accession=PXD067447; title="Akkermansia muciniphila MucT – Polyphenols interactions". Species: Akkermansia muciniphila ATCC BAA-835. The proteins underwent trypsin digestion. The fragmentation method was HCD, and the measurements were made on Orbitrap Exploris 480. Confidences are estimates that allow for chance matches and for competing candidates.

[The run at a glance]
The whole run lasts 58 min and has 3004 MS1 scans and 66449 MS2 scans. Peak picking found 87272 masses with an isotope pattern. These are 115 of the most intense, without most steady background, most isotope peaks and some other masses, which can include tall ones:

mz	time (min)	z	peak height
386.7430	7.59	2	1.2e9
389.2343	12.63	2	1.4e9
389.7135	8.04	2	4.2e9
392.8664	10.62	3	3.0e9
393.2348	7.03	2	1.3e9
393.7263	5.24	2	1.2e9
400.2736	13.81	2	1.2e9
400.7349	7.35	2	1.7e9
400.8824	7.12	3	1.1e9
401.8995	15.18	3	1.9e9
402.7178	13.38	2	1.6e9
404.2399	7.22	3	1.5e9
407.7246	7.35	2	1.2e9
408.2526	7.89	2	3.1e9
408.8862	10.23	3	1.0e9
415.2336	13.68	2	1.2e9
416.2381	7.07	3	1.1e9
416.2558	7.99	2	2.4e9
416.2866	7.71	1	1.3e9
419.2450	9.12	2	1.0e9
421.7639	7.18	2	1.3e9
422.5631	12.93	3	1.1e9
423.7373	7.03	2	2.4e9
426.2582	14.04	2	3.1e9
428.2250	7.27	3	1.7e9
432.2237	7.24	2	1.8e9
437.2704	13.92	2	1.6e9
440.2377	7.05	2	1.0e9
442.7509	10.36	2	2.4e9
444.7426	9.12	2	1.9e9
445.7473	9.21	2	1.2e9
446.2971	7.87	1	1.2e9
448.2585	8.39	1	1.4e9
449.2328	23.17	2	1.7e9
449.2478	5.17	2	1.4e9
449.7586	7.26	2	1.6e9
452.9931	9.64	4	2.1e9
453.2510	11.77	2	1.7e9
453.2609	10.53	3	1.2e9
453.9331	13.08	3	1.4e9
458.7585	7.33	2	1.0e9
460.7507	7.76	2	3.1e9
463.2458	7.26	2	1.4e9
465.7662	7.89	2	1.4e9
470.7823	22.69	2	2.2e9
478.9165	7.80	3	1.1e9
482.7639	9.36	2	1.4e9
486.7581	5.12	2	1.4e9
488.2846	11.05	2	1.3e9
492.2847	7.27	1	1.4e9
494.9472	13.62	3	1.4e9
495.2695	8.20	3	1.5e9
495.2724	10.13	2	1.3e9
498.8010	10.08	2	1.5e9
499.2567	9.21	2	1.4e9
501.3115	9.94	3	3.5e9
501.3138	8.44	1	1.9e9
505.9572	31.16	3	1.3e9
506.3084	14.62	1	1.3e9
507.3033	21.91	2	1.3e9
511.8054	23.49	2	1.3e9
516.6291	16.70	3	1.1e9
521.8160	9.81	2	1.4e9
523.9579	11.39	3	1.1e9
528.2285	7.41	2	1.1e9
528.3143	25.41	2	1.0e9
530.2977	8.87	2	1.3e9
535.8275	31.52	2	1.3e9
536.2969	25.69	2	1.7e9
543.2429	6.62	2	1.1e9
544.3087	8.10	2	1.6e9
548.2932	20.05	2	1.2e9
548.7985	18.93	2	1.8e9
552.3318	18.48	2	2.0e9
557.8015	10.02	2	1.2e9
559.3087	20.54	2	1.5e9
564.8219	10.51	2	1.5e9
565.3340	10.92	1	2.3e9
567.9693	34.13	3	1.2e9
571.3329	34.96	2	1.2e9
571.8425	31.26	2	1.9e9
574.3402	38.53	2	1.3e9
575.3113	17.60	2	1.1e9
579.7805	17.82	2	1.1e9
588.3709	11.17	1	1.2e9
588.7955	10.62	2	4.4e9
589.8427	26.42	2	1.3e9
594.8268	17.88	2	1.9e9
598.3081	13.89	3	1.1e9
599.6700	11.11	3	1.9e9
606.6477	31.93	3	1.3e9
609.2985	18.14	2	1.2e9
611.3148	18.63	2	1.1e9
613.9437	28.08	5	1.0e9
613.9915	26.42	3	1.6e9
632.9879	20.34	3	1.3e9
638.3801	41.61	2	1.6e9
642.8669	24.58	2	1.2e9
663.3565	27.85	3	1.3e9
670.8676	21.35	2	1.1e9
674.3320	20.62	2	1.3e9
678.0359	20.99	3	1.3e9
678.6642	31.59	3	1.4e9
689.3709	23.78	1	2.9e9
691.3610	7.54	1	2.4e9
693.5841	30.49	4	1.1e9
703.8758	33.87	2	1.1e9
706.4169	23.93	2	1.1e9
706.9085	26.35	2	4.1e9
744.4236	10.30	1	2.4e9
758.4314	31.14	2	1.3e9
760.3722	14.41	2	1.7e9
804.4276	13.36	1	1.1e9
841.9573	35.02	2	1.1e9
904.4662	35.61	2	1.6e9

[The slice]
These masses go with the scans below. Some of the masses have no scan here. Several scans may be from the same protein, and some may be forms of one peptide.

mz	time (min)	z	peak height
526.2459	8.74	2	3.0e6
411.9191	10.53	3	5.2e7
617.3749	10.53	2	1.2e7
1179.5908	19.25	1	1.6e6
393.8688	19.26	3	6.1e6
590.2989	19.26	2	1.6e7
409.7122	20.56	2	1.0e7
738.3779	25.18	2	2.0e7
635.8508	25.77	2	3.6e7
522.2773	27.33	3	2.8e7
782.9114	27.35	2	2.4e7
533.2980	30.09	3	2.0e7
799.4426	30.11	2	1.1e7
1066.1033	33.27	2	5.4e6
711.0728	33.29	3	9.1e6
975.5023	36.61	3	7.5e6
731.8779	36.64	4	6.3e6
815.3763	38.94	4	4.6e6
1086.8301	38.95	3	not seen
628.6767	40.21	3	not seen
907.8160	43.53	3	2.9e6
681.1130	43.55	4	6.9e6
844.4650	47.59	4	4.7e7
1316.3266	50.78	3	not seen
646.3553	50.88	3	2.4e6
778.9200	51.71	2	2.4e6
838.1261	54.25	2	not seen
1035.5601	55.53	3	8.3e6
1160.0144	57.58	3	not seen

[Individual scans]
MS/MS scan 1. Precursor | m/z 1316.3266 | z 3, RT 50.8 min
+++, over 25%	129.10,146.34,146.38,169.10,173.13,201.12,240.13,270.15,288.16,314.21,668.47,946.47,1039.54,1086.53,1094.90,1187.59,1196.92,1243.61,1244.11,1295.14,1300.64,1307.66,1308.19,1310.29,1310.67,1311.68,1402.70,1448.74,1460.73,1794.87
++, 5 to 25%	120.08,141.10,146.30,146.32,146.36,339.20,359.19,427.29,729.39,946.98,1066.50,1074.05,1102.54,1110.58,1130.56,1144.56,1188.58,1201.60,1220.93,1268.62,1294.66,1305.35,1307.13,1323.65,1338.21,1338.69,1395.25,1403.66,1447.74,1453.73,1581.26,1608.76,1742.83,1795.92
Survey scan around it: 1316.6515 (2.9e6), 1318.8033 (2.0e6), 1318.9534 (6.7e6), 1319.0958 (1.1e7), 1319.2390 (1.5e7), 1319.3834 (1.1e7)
Peptide: SSLAPDSKEEVGFLPEN[+0.9840]PYFYKFLTGAETVSFYGR - low, 55%; SSLAPDSKEEVGFLPENPYFYKFLTGAETVSFYGR via the M+1 peak - very low, 35%
The extra dalton could be deamidation or an isotope peak.
Annotation (top candidate): 120.08: Imm-F; 270.15: b3-H2O+; 288.16: b3+; 359.19: b4+; 1086.53: y10+; 1187.59: y11+; 1244.11: y21++; 1300.64: y12+; 1310.29: precursor-H2O+++; 1402.70: y24++; 1447.74: y13+; 1448.74: y13+ isotope; 1460.73: b14+; 1581.26: y27++; 1794.87: y31++

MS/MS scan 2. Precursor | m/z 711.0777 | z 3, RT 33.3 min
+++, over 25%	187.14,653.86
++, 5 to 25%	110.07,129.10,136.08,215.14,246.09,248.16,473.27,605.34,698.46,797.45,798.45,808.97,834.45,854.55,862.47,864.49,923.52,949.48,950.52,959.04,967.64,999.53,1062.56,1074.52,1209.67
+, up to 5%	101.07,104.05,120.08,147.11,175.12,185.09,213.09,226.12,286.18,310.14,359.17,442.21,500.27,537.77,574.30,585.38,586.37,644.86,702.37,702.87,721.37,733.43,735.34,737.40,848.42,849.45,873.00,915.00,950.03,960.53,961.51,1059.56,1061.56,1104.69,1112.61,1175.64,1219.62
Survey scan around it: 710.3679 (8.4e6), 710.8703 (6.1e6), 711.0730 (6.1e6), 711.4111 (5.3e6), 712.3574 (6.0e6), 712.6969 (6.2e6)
Peptide: TIATQGNLNNHIGVPLSILR - high, 90%
Annotation: 101.07: Imm-Q; 110.07: Imm-H; 175.12: y1+; 187.14: a2+; 215.14: b2+; 286.18: b3+; 698.46: y6+; 808.97: y15++; 854.55: y8+; 864.49: y16-NH3++; 873.00: y16++; 915.00: y17-NH3++; 923.52: y17++; 950.03: y18-H2O++; 950.52: y18-NH3++; 959.04: y18++; 967.64: y9+; 1104.69: y10+

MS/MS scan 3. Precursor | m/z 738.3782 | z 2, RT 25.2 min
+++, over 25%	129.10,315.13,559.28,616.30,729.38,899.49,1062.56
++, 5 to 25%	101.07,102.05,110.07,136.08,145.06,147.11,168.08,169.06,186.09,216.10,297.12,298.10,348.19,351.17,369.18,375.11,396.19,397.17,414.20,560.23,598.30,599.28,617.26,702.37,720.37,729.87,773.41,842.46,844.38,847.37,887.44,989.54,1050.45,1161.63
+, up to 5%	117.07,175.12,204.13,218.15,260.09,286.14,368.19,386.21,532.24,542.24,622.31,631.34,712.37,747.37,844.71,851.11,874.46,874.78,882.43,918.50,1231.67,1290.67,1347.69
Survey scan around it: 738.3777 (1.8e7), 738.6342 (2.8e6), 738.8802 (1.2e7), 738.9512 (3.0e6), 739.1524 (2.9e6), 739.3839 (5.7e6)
Peptide: QGEVYGLIGPNGSGK - very high, 99%
Annotation: 101.07: a1+; 102.05: Imm-E; 117.07: int(GS-CO); 129.10: y1-H2O+; 136.08: Imm-Y; 145.06: int(GS); 147.11: y1+; 168.08: b2-H2O+; 169.06: b2-NH3+; 186.09: b2+; 204.13: y2+; 286.14: int(GEV); 297.12: b3-H2O+; 298.10: b3-NH3+; 315.13: b3+; 348.19: y4+; 396.19: b4-H2O+; 397.17: b4-NH3+; 414.20: b4+; 559.28: y6+; 598.30: y7-H2O+; 599.28: y7-NH3+; 616.30: y7+; 617.26: b6-NH3+; 712.37: y8-NH3+; 729.87: precursor-NH3++; 747.37: b7+; 899.49: y10+; 1062.56: y11+; 1161.63: y12+; 1290.67: y13+; 1347.69: y14+

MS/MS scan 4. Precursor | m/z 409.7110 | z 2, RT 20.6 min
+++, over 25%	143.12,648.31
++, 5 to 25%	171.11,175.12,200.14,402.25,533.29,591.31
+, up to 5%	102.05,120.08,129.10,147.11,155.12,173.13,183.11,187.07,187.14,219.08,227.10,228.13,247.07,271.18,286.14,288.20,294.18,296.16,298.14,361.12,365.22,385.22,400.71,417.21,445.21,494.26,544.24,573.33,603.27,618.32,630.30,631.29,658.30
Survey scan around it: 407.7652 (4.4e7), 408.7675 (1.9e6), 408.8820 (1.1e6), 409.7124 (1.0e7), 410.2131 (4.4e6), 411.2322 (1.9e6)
Peptide: GIDMNIR - high, 90%
Annotation: 143.12: a2+; 171.11: b2+; 175.12: y1+; 200.14: int(NI-CO); 219.08: int(DM-CO); 228.13: int(NI); 247.07: int(DM); 271.18: y2-NH3+; 286.14: b3+; 288.20: y2+; 361.12: int(DMN); 385.22: y3-NH3+; 400.71: precursor-H2O++; 402.25: y3+; 533.29: y4+; 630.30: y5-H2O+; 631.29: y5-NH3+; 648.31: y5+

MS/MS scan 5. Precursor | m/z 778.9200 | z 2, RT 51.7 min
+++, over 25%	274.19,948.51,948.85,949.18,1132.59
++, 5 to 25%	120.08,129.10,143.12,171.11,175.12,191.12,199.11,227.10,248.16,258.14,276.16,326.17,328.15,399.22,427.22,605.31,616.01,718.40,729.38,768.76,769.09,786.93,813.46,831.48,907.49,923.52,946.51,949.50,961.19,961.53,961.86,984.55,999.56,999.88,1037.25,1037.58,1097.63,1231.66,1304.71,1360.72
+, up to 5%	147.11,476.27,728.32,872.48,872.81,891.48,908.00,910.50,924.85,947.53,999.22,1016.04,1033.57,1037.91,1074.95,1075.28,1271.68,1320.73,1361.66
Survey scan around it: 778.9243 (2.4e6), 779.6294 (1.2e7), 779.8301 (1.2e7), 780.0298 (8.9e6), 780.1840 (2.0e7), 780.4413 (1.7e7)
Peptide: DIPVITNPAVFNEK - low, 50%
Annotation: 120.08: Imm-F; 129.10: y1-H2O+; 147.11: y1+; 258.14: y2-H2O+; 276.16: y2+; 326.17: b3+

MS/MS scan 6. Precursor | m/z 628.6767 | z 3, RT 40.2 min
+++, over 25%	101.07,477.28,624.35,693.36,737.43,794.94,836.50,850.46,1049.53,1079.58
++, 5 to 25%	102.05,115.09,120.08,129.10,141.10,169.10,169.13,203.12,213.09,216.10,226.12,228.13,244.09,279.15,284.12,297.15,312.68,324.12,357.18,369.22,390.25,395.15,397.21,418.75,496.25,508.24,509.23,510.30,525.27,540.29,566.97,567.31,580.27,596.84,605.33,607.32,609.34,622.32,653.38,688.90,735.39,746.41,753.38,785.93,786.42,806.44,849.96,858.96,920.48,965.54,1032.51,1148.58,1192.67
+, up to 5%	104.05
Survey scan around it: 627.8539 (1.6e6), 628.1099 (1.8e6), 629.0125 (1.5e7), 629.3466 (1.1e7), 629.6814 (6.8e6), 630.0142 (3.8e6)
Peptide: no peptide assigned
Seems to contain ions of: APQPDAIINEVIFSSRK [z=3] - 169.10: b2+; 297.15: b3+; 390.25: y3+; 477.28: y4+; 509.23: b5+; 580.27: b6+; 624.35: y5+; 693.36: b7+; 737.43: y6+; 806.44: b8+; 836.50: y7+; 920.48: b9+; 965.54: y8+; 1049.53: b10+; 1079.58: y9+; 1192.67: y10+

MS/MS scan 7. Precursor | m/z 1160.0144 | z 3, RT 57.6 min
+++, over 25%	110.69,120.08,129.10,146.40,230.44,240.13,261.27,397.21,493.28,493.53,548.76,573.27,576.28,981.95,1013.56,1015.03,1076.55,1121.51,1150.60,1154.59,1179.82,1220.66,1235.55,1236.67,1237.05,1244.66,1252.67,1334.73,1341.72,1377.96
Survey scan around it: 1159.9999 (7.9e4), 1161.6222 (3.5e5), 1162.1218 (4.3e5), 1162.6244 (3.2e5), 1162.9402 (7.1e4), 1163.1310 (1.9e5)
Peptide: unknown

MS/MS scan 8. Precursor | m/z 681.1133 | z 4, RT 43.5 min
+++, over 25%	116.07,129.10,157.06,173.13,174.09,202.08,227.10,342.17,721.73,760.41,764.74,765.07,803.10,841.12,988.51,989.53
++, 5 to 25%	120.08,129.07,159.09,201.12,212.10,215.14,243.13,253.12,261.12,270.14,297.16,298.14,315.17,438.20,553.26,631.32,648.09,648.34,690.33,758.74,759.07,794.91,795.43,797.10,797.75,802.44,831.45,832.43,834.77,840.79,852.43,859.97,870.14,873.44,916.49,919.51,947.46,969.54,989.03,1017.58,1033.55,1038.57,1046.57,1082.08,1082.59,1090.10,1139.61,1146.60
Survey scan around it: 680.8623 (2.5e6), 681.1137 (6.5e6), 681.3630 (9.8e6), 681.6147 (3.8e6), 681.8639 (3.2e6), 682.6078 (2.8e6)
Peptide: NSLESVFLKSLLEWKEKHPNPEP - very high, 99%
Annotation: 116.07: y1+; 120.08: Imm-F; 159.09: Imm-W; 173.13: int(SL-CO); 174.09: a2+; 201.12: int(SL); 202.08: b2+; 212.10: int(PN); 215.14: int(LE-CO); 227.10: y2-H2O+; 243.13: int(LE); 297.16: b3-H2O+; 298.14: b3-NH3+; 315.17: b3+; 342.17: y3+; 438.20: y4-H2O+; 553.26: y5+; 631.32: y10++; 690.33: y6+; 803.10: y20+++; 840.79: y21+++; 841.12: y21+++ isotope; 852.43: y14++; 873.44: b8-NH3+; 916.49: y15++; 947.46: y8+; 1046.57: y17++; 1139.61: y19++

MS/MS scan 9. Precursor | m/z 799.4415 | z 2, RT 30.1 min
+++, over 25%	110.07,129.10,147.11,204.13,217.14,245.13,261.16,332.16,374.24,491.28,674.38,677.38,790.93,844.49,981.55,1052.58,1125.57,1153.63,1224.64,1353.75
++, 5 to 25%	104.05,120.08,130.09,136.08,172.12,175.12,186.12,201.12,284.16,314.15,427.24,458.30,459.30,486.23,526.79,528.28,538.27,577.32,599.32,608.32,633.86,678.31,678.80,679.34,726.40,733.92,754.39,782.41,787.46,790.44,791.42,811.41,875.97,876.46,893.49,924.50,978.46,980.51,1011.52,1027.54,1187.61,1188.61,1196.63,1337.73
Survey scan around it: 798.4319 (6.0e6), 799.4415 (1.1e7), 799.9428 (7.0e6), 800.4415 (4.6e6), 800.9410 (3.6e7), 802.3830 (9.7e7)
Peptide: MISLTAHGISNVIGGK - very high, 99%
Annotation: 104.05: Imm-M; 110.07: Imm-H; 129.10: y1-H2O+; 130.09: y1-NH3+; 147.11: y1+; 186.12: y2-H2O+; 201.12: int(IS); 204.13: y2+; 217.14: a2+; 245.13: b2+; 261.16: y3+; 314.15: b3-H2O+; 332.16: b3+; 374.24: y4+; 427.24: b4-H2O+; 491.28: y10++; 526.79: y11++; 528.28: b5-H2O+; 577.32: y12++; 599.32: b6-H2O+; 633.86: y13++; 674.38: y7+; 677.38: y14++; 726.40: a7+; 733.92: y15++; 754.39: b7+; 787.46: y8+; 790.44: precursor-H2O++; 790.93: precursor-NH3++; 811.41: b8+; 844.49: y9+; 924.50: b9+; 981.55: y10+; 1011.52: b10+; 1052.58: y11+; 1125.57: b11+; 1153.63: y12+; 1224.64: b12+; 1337.73: b13+; 1353.75: y14+

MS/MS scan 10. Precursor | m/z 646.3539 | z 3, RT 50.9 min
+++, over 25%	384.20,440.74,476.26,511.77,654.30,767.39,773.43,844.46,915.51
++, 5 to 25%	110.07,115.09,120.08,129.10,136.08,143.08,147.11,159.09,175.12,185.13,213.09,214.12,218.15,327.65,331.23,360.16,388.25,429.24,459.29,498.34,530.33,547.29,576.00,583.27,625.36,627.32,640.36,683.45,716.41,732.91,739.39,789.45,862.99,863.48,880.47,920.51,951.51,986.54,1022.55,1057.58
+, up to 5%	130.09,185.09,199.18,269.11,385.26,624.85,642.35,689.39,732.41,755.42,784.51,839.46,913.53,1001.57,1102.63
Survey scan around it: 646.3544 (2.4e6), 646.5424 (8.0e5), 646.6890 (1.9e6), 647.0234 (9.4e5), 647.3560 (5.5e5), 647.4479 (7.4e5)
Peptide: HMVTNALLAAAAGWAAGLAK - very high, 99%
Annotation: 110.07: Imm-H; 115.09: int(AA-CO); 129.10: y1-H2O+; 130.09: y1-NH3+; 143.08: int(AA); 147.11: y1+; 159.09: Imm-W; 185.13: int(AL); 214.12: int(AAA); 218.15: y2+; 269.11: b2+; 327.65: b6++; 331.23: y3+; 384.20: b7++; 388.25: y4+; 440.74: b8++; 459.29: y5+; 476.26: b9++; 511.77: b10++; 530.33: y6+; 547.29: b11++; 583.27: b5+; 640.36: precursor-H2O+++; 654.30: b6+; 716.41: y7+; 739.39: a7+; 767.39: b7+; 773.43: y8+; 844.46: y9+; 880.47: b8+; 915.51: y10+; 951.51: b9+; 986.54: y11+; 1022.55: b10+; 1057.58: y12+

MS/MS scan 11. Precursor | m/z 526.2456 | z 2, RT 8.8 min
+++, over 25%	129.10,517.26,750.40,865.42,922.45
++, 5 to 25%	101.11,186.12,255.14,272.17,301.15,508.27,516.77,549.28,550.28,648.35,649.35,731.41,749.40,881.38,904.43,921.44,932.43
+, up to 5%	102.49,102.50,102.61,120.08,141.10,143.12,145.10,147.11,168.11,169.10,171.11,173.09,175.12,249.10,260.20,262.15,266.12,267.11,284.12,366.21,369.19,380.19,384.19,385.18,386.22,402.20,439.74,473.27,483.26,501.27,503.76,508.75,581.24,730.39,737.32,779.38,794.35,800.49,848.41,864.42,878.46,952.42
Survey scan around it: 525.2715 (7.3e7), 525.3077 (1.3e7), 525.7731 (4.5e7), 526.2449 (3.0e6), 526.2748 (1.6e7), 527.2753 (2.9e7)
Peptide: VASGGVCTDSR - high, 90%
Annotation: 143.12: a2+; 171.11: b2+; 175.12: y1+; 262.15: y2+; 581.24: y5+; 737.32: y7+; 794.35: y8+; 881.38: y9+; 952.42: y10+
Likely interfering peptide: KGDTVYNPR [z=2] - 186.12: b2+; 272.17: y2+; 301.15: b3+; 386.22: y3+; 402.20: b4+; 501.27: b5+; 549.28: y4+; 648.35: y5+; 749.40: y6+; 864.42: y7+; 921.44: y8+

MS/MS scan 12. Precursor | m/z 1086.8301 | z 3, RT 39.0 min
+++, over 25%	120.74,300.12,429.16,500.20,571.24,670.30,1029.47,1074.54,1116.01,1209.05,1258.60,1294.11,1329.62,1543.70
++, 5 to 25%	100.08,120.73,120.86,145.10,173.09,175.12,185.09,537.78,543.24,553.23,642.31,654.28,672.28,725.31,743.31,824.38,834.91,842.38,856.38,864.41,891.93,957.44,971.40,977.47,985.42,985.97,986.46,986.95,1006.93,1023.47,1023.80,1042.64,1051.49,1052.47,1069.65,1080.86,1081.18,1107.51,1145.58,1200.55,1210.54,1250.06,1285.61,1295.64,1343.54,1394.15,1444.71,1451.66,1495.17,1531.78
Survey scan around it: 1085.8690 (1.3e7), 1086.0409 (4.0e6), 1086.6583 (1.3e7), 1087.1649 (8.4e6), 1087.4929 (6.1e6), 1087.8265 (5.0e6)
Peptide: ATPSDEAAVWEMGMNHSGELAPLCEMTRPK - very high, 99%
Annotation: 145.10: a2+; 173.09: b2+; 185.09: int(PS); 300.12: int(PSD); 429.16: int(PSDE); 500.20: int(PSDEA); 537.78: y9++; 571.24: int(PSDEAA); 654.28: b7-H2O+; 672.28: b7+; 725.31: b8-H2O+; 743.31: b8+; 824.38: b9-H2O+; 834.91: y15++; 842.38: b9+; 864.41: y7+; 891.93: y16++; 957.44: y17++; 977.47: y8+; 985.97: y18++; 1029.47: y28+++; 1051.49: y19++; 1074.54: y9+; 1107.51: y20-NH3++; 1116.01: y20++; 1145.58: y10+; 1200.55: y21-NH3++; 1209.05: y21++; 1250.06: y22-NH3++; 1258.60: y22++; 1285.61: y23-NH3++; 1294.11: y23++; 1329.62: y24++; 1394.15: y25++; 1444.71: y13+; 1451.66: y26++; 1495.17: y27++; 1531.78: y14+; 1543.70: y28++

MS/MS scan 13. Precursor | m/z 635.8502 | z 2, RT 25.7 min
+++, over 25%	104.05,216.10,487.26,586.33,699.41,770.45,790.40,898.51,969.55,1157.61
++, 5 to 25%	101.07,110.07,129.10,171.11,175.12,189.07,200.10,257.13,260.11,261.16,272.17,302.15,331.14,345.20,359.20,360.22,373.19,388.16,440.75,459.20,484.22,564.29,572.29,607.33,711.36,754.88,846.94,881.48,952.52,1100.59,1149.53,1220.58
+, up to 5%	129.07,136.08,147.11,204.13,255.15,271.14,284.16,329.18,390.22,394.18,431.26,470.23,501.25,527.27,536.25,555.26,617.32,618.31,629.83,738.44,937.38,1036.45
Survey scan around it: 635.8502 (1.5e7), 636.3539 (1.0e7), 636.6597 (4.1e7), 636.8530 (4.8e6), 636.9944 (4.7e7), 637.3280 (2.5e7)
Peptide: IGMAQALVQSPR - very high, 99%
Annotation: 101.07: Imm-Q; 104.05: Imm-M; 171.11: b2+; 175.12: y1+; 189.07: int(GM); 200.10: int(AQ); 255.15: y2-NH3+; 260.11: int(GMA); 271.14: int(AQA); 272.17: y2+; 302.15: b3+; 331.14: int(MAQ); 345.20: a4+; 359.20: y3+; 373.19: b4+; 388.16: int(GMAQ); 440.75: y8-H2O++; 470.23: y4-NH3+; 484.22: b5-NH3+; 487.26: y4+; 501.25: b5+; 555.26: b6-NH3+; 572.29: b6+; 586.33: y5+; 699.41: y6+; 770.45: y7+; 881.48: y8-NH3+; 898.51: y8+; 952.52: y9-NH3+; 969.55: y9+; 1100.59: y10+; 1157.61: y11+
Likely interfering peptide: TNIASYSCRPGDVIAVGGK [z=3] - 147.11: y1+; 204.13: y2+; 216.10: b2+; 261.16: y3+; 329.18: b3+; 360.22: y4+; 431.26: y5+

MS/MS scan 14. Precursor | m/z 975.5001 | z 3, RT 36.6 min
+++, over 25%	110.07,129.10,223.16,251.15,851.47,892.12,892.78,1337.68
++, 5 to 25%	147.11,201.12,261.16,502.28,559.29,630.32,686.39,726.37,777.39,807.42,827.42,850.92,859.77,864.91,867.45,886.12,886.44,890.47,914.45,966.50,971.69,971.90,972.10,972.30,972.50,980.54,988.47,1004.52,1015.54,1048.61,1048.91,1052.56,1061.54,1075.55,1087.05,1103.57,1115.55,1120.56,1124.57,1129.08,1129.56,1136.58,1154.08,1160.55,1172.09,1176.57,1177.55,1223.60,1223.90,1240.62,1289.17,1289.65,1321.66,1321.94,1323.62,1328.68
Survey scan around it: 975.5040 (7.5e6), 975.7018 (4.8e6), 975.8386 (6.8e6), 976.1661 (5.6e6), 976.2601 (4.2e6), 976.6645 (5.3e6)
Peptide: HLPPHAVFFALGGEKFDGNLFAPEASR - very high, 98%
Annotation: 110.07: Imm-H; 223.16: a2+; 251.15: b2+; 502.28: int(PPHAV); 559.29: y5+; 630.32: y6+; 726.37: y13++; 777.39: y7+; 859.77: y24+++; 890.47: y8+; 892.12: y25+++; 1004.52: y9+; 1061.54: y10+; 1087.05: y20++; 1136.58: y21++; 1172.09: y22++; 1176.57: y11+; 1240.62: y23++; 1289.17: y24++; 1323.62: y12+; 1328.68: y25-H2O++; 1337.68: y25++

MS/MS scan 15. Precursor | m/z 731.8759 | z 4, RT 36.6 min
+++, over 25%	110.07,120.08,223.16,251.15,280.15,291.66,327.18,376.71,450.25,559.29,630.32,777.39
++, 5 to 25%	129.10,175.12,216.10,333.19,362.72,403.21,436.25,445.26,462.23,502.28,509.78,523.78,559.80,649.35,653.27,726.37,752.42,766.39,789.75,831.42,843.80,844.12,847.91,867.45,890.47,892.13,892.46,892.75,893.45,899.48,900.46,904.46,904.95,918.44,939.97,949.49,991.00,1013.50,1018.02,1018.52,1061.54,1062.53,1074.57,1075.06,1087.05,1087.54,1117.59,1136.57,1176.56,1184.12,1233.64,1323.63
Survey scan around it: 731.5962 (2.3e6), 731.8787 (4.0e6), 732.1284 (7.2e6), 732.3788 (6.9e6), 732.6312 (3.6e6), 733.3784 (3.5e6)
Same neutral mass as scan 14, at another charge and at about the same time. Recurring here: scan 14's y8+, y10+, y11+, y12+, y13++, y20++, y21++ and y25+++.
Peptide: HLPPHAVFFALGGEKFDGNLFAPEASR - very high, 99%
Annotation: 110.07: Imm-H; 120.08: Imm-F; 175.12: y1+; 223.16: a2+; 251.15: b2+; 280.15: y5++; 291.66: b5++; 327.18: b6++; 333.19: y3+; 376.71: b7++; 403.21: int(PPHA); 445.26: b4+; 450.25: b8++; 462.23: y4+; 502.28: int(PPHAV); 523.78: b9++; 559.29: y5+; 630.32: y6+; 649.35: int(PPHAVF); 726.37: y13++; 752.42: b7+; 777.39: y7+; 847.91: y16++; 890.47: y8+; 892.13: y25+++; 892.46: y25+++ isotope; 899.48: b8+; 904.46: y17++; 939.97: y18++; 1013.50: y19++; 1018.02: b19++; 1018.52: b19++ isotope; 1061.54: y10+; 1087.05: y20++; 1117.59: b10+; 1136.57: y21++; 1176.56: y11+; 1323.63: y12+

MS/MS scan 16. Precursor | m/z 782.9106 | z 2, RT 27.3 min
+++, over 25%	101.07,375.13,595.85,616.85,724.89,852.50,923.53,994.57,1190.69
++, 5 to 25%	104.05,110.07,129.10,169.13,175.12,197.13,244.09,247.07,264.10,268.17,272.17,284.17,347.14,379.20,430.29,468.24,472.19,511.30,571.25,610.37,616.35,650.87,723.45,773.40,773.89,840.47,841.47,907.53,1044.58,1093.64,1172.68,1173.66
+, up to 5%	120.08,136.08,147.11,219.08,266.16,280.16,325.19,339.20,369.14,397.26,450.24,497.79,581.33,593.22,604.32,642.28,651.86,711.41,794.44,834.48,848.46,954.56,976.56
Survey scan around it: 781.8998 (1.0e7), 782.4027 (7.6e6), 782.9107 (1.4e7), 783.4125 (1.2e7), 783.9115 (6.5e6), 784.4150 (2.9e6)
Peptide: MDQPVAAEIVNLHK - very high, 99%
Annotation: 101.07: Imm-Q; 104.05: Imm-M; 110.07: Imm-H; 129.10: y1-H2O+; 147.11: y1+; 169.13: int(PV-CO); 197.13: int(PV); 219.08: a2+; 244.09: int(DQ); 247.07: b2+; 266.16: y2-H2O+; 268.17: int(PVA); 284.17: y2+; 325.19: int(QPV); 339.20: int(PVAA); 347.14: a3+; 375.13: b3+; 397.26: y3+; 468.24: int(PVAAE); 472.19: b4+; 497.79: y9++; 511.30: y4+; 571.25: b5+; 581.33: int(PVAAEI); 595.85: y11++; 610.37: y5+; 650.87: y12-H2O++; 723.45: y6+; 834.48: y7-H2O+; 852.50: y7+; 923.53: y8+; 976.56: y9-H2O+; 994.57: y9+; 1093.64: y10+; 1172.68: y11-H2O+; 1173.66: y11-NH3+; 1190.69: y11+

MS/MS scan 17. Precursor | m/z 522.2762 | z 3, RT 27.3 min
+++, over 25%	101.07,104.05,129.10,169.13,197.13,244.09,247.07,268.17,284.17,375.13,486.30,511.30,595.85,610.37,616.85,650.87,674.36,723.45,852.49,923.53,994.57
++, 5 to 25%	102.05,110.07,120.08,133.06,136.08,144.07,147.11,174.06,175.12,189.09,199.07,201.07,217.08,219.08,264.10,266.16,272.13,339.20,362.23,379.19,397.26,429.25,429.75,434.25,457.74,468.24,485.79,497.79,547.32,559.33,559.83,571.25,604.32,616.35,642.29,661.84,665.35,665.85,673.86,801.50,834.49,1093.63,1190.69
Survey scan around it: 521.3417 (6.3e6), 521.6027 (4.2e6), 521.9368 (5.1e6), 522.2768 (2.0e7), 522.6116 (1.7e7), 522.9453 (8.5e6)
Same neutral mass as scan 16, at another charge and at about the same time. Shared peaks include that scan's y6+, y7+, y8+, y9+, y9++, y10+, y11+ and y11++.
Peptide: MDQPVAAEIVNLHK - very high, 99%
Annotation: 101.07: Imm-Q; 102.05: Imm-E; 104.05: Imm-M; 110.07: Imm-H; 129.10: y1-H2O+; 147.11: y1+; 169.13: int(PV-CO); 197.13: int(PV); 219.08: a2+; 244.09: int(DQ); 247.07: b2+; 266.16: y2-H2O+; 268.17: int(PVA); 284.17: y2+; 339.20: int(PVAA); 362.23: y6++; 375.13: b3+; 397.26: y3+; 468.24: int(PVAAE); 497.79: y9++; 511.30: y4+; 547.32: y10++; 571.25: b5+; 595.85: y11++; 610.37: y5+; 642.29: b6+; 650.87: y12-H2O++; 723.45: y6+; 834.49: y7-H2O+; 852.49: y7+; 923.53: y8+; 994.57: y9+; 1093.63: y10+; 1190.69: y11+

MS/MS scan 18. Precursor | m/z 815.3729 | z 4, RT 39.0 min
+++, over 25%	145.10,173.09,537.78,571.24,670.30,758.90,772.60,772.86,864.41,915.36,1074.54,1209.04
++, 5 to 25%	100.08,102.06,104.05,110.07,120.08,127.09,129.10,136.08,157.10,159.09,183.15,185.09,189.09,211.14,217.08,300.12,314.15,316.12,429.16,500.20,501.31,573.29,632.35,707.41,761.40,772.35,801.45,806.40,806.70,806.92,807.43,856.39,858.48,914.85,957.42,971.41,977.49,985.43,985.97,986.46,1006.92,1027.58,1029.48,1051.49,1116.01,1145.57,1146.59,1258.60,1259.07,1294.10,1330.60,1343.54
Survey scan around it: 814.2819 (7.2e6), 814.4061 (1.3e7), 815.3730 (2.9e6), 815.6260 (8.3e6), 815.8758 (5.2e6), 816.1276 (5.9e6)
The same neutral mass as scan 12, at another charge and at about the same time. The peaks in common include scan 12's y10+, y18++, y19++, y20++, y21++, y22++, y23++ and y28+++.
Peptide: ATPSDEAAVWEMGMNHSGELAPLCEMTRPK - high, 90%
Annotation: 102.06: Imm-E; 104.05: Imm-M; 110.07: Imm-H; 129.10: y1-H2O+; 145.10: a2+; 157.10: int(PS-CO); 159.09: Imm-W; 173.09: b2+; 183.15: int(PL-CO); 185.09: int(PS); 211.14: int(PL); 300.12: int(PSD); 314.15: int(PLC); 316.12: int(DEA); 429.16: int(PSDE); 500.20: int(PSDEA); 501.31: y4+; 537.78: y9++; 571.24: int(PSDEAA); 573.29: y10++; 632.35: y5+; 761.40: y6+; 772.35: y28++++; 772.60: y28++++ isotope; 772.86: y28++++ 2nd isotope; 864.41: y7+; 977.49: y8+; 985.97: y18++; 1029.48: y28+++; 1051.49: y19++; 1074.54: y9+; 1116.01: y20++; 1145.57: y10+; 1209.04: y21++; 1258.60: y22++; 1294.10: y23++

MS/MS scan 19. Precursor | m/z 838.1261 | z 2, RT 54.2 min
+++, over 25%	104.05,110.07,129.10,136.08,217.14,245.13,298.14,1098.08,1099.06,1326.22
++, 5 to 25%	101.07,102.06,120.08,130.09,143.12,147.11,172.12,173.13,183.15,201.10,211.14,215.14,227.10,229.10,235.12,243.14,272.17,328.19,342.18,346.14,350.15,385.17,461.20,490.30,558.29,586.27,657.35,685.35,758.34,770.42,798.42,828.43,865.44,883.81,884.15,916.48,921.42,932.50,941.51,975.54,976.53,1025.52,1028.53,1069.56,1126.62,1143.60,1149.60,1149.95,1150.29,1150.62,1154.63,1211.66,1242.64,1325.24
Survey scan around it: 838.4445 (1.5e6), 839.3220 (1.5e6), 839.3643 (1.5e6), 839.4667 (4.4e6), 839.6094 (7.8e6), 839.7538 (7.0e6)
Peptide: none found

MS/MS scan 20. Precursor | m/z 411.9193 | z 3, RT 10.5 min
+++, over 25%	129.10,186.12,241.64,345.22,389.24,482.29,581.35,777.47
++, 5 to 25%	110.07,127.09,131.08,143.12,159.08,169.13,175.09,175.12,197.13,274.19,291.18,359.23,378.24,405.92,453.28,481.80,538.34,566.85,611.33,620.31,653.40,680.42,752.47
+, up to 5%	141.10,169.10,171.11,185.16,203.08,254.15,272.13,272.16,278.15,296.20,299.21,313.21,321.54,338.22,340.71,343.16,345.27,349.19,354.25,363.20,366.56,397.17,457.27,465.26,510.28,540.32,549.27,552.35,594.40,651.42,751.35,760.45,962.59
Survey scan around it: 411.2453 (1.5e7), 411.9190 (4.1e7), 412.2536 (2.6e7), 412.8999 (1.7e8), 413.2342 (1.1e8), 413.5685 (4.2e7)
Peptide: TGLGKPVVHAVR - very high, 99%
Annotation: 110.07: Imm-H; 131.08: a2+; 143.12: int(GL-CO); 159.08: b2+; 169.13: int(PV-CO); 171.11: int(GL); 175.12: y1+; 186.12: int(GK); 197.13: int(PV); 241.64: y4++; 254.15: b3-H2O+; 272.16: b3+; 274.19: y2+; 291.18: y5++; 296.20: int(PVV); 299.21: int(LGK); 321.54: y9+++; 340.71: y6++; 345.22: y3+; 359.23: y10+++; 378.24: y11+++; 389.24: y7++; 405.92: precursor-H2O+++; 453.28: y8++; 457.27: b5+; 465.26: y4-NH3+; 481.80: y9++; 482.29: y4+; 538.34: y10++; 566.85: y11++; 581.35: y5+; 653.40: b7+; 680.42: y6+; 752.47: b8+; 760.45: y7-NH3+; 777.47: y7+; 962.59: y9+

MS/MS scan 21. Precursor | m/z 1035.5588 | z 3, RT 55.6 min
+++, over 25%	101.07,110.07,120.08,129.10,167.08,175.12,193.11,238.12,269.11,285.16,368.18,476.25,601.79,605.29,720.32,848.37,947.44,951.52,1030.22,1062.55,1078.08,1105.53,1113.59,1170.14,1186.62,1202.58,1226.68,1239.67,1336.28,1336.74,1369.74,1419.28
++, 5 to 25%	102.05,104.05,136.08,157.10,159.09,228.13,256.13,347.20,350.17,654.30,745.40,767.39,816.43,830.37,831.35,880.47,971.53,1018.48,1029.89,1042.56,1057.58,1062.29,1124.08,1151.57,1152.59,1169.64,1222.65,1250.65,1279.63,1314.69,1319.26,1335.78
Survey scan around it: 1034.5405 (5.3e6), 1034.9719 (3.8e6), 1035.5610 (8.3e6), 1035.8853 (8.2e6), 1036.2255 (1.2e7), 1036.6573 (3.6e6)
Compared with scan 10, the neutral mass is about 1167.61 Da heavier. The peaks in common include scan 10's b2+, b6+, b7+, b8+, b9+ and b9++.
Peptide: HMVTNALLAAAAGWAAGLAKEQIASGLNQAR - high, 90%
Annotation: 101.07: Imm-Q; 102.05: Imm-E; 104.05: Imm-M; 110.07: Imm-H; 159.09: Imm-W; 175.12: y1+; 269.11: b2+; 285.16: int(GLN); 350.17: b3-H2O+; 368.18: b3+; 476.25: b9++; 654.30: b6+; 745.40: y7+; 767.39: b7+; 816.43: y8+; 880.47: b8+; 951.52: b9+; 1029.89: precursor-NH3+++; 1030.22: precursor-NH3+++ isotope; 1057.58: y10+; 1169.64: y24++; 1170.14: y24++ isotope; 1186.62: y11+

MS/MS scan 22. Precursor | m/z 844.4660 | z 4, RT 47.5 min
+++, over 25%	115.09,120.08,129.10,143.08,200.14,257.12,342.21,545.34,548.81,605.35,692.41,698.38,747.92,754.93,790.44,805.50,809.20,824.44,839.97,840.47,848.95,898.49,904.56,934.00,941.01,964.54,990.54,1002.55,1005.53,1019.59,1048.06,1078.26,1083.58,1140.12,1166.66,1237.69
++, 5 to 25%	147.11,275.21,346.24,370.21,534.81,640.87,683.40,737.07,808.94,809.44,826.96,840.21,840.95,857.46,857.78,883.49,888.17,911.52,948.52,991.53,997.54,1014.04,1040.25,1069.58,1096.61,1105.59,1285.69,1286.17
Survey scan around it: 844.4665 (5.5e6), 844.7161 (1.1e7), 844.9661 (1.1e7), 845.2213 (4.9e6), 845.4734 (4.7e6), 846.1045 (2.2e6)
Peptide: none found

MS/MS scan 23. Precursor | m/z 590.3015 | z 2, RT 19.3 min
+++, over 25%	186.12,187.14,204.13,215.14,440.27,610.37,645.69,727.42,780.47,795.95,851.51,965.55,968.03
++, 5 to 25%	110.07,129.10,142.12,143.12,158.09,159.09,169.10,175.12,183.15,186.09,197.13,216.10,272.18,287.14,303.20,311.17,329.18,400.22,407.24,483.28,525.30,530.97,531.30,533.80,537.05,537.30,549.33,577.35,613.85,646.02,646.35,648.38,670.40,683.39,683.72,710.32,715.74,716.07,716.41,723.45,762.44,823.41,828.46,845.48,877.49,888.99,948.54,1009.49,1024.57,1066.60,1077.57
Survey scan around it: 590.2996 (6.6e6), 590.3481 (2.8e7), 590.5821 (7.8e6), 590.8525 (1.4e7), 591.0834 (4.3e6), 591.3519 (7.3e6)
Peptide: AVWLEDGHPR - high, 90%
Annotation: 110.07: Imm-H; 143.12: a2+; 158.09: y1-NH3+; 159.09: Imm-W; 175.12: y1+; 272.18: y2+; 710.32: y6+; 823.41: y7+; 1009.49: y8+
Likely interfering peptide: LTNAGLGLHVGK [z=2] - 204.13: y2+; 215.14: b2+; 303.20: y3+; 329.18: b3+; 400.22: b4+; 610.37: y6+; 723.45: y7+; 780.47: y8+; 851.51: y9+; 877.49: b9+; 965.55: y10+; 1066.60: y11+

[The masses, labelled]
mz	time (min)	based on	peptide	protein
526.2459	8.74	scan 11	VASGGVCTDSR	murF
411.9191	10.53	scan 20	TGLGKPVVHAVR	ABC transporter related (B2UMM2)
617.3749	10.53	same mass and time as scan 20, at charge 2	TGLGKPVVHAVR	ABC transporter related (B2UMM2)
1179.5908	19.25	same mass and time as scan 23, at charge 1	AVWLEDGHPR	ABC transporter related (B2UMM2)
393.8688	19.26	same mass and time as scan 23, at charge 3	AVWLEDGHPR	ABC transporter related (B2UMM2)
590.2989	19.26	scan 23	AVWLEDGHPR	ABC transporter related (B2UMM2)
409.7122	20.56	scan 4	GIDMNIR	ABC transporter related (B2UMM2)
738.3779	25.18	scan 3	QGEVYGLIGPNGSGK	ABC transporter related (B2UMM2)
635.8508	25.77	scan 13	IGMAQALVQSPR	ABC transporter related (B2UMM2)
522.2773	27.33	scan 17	MDQPVAAEIVNLHK	ABC transporter related (B2UMM2)
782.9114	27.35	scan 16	MDQPVAAEIVNLHK	ABC transporter related (B2UMM2)
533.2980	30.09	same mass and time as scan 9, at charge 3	MISLTAHGISNVIGGK	murF
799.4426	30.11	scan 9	MISLTAHGISNVIGGK	murF
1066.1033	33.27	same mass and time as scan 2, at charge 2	TIATQGNLNNHIGVPLSILR	murF
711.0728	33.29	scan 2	TIATQGNLNNHIGVPLSILR	murF
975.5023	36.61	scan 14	HLPPHAVFFALGGEKFDGNLFAPEASR	murF
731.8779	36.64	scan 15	HLPPHAVFFALGGEKFDGNLFAPEASR	murF
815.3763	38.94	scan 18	ATPSDEAAVWEMGMNHSGELAPLCEMTRPK	murF
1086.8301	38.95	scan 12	ATPSDEAAVWEMGMNHSGELAPLCEMTRPK	murF
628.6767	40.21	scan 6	not assigned	-
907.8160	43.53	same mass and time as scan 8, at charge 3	NSLESVFLKSLLEWKEKHPNPEP	ABC transporter related (B2UMM2)
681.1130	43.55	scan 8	NSLESVFLKSLLEWKEKHPNPEP	ABC transporter related (B2UMM2)
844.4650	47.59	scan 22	not assigned	-
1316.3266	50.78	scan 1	SSLAPDSKEEVGFLPEN[+0.9840]PYFYKFLTGAETVSFYGR (uncertain)	ABC transporter related (B2UMM2)
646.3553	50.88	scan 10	HMVTNALLAAAAGWAAGLAK	murF
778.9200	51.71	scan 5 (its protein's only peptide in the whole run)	DIPVITNPAVFNEK (uncertain)	DUF3574 domain-containing protein (A0AAP8T8P7), if the peptide is right (rests on one peptide)
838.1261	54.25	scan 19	not assigned	-
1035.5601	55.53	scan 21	HMVTNALLAAAAGWAAGLAKEQIASGLNQAR	murF
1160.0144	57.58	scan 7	not assigned	-

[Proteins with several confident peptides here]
- Scans 1, 3, 4, 8, 13, 16, 17, 20 and 23: 8 peptides of ABC transporter related (Amuc_1760, B2UMM2). These scans cover residues 1-14, 18-51, 75-109, 150-161 and 260-292 of its 292 residues.
- Scans 2, 9, 10, 11, 12, 14, 15, 18 and 21: 7 peptides of UDP-N-acetylmuramoyl-tripeptide--D-alanyl-D-alanine ligase (murF, B2UPL4). These scans cover residues 1-16, 25-62, 133-182 and 284-314 of its 457 residues.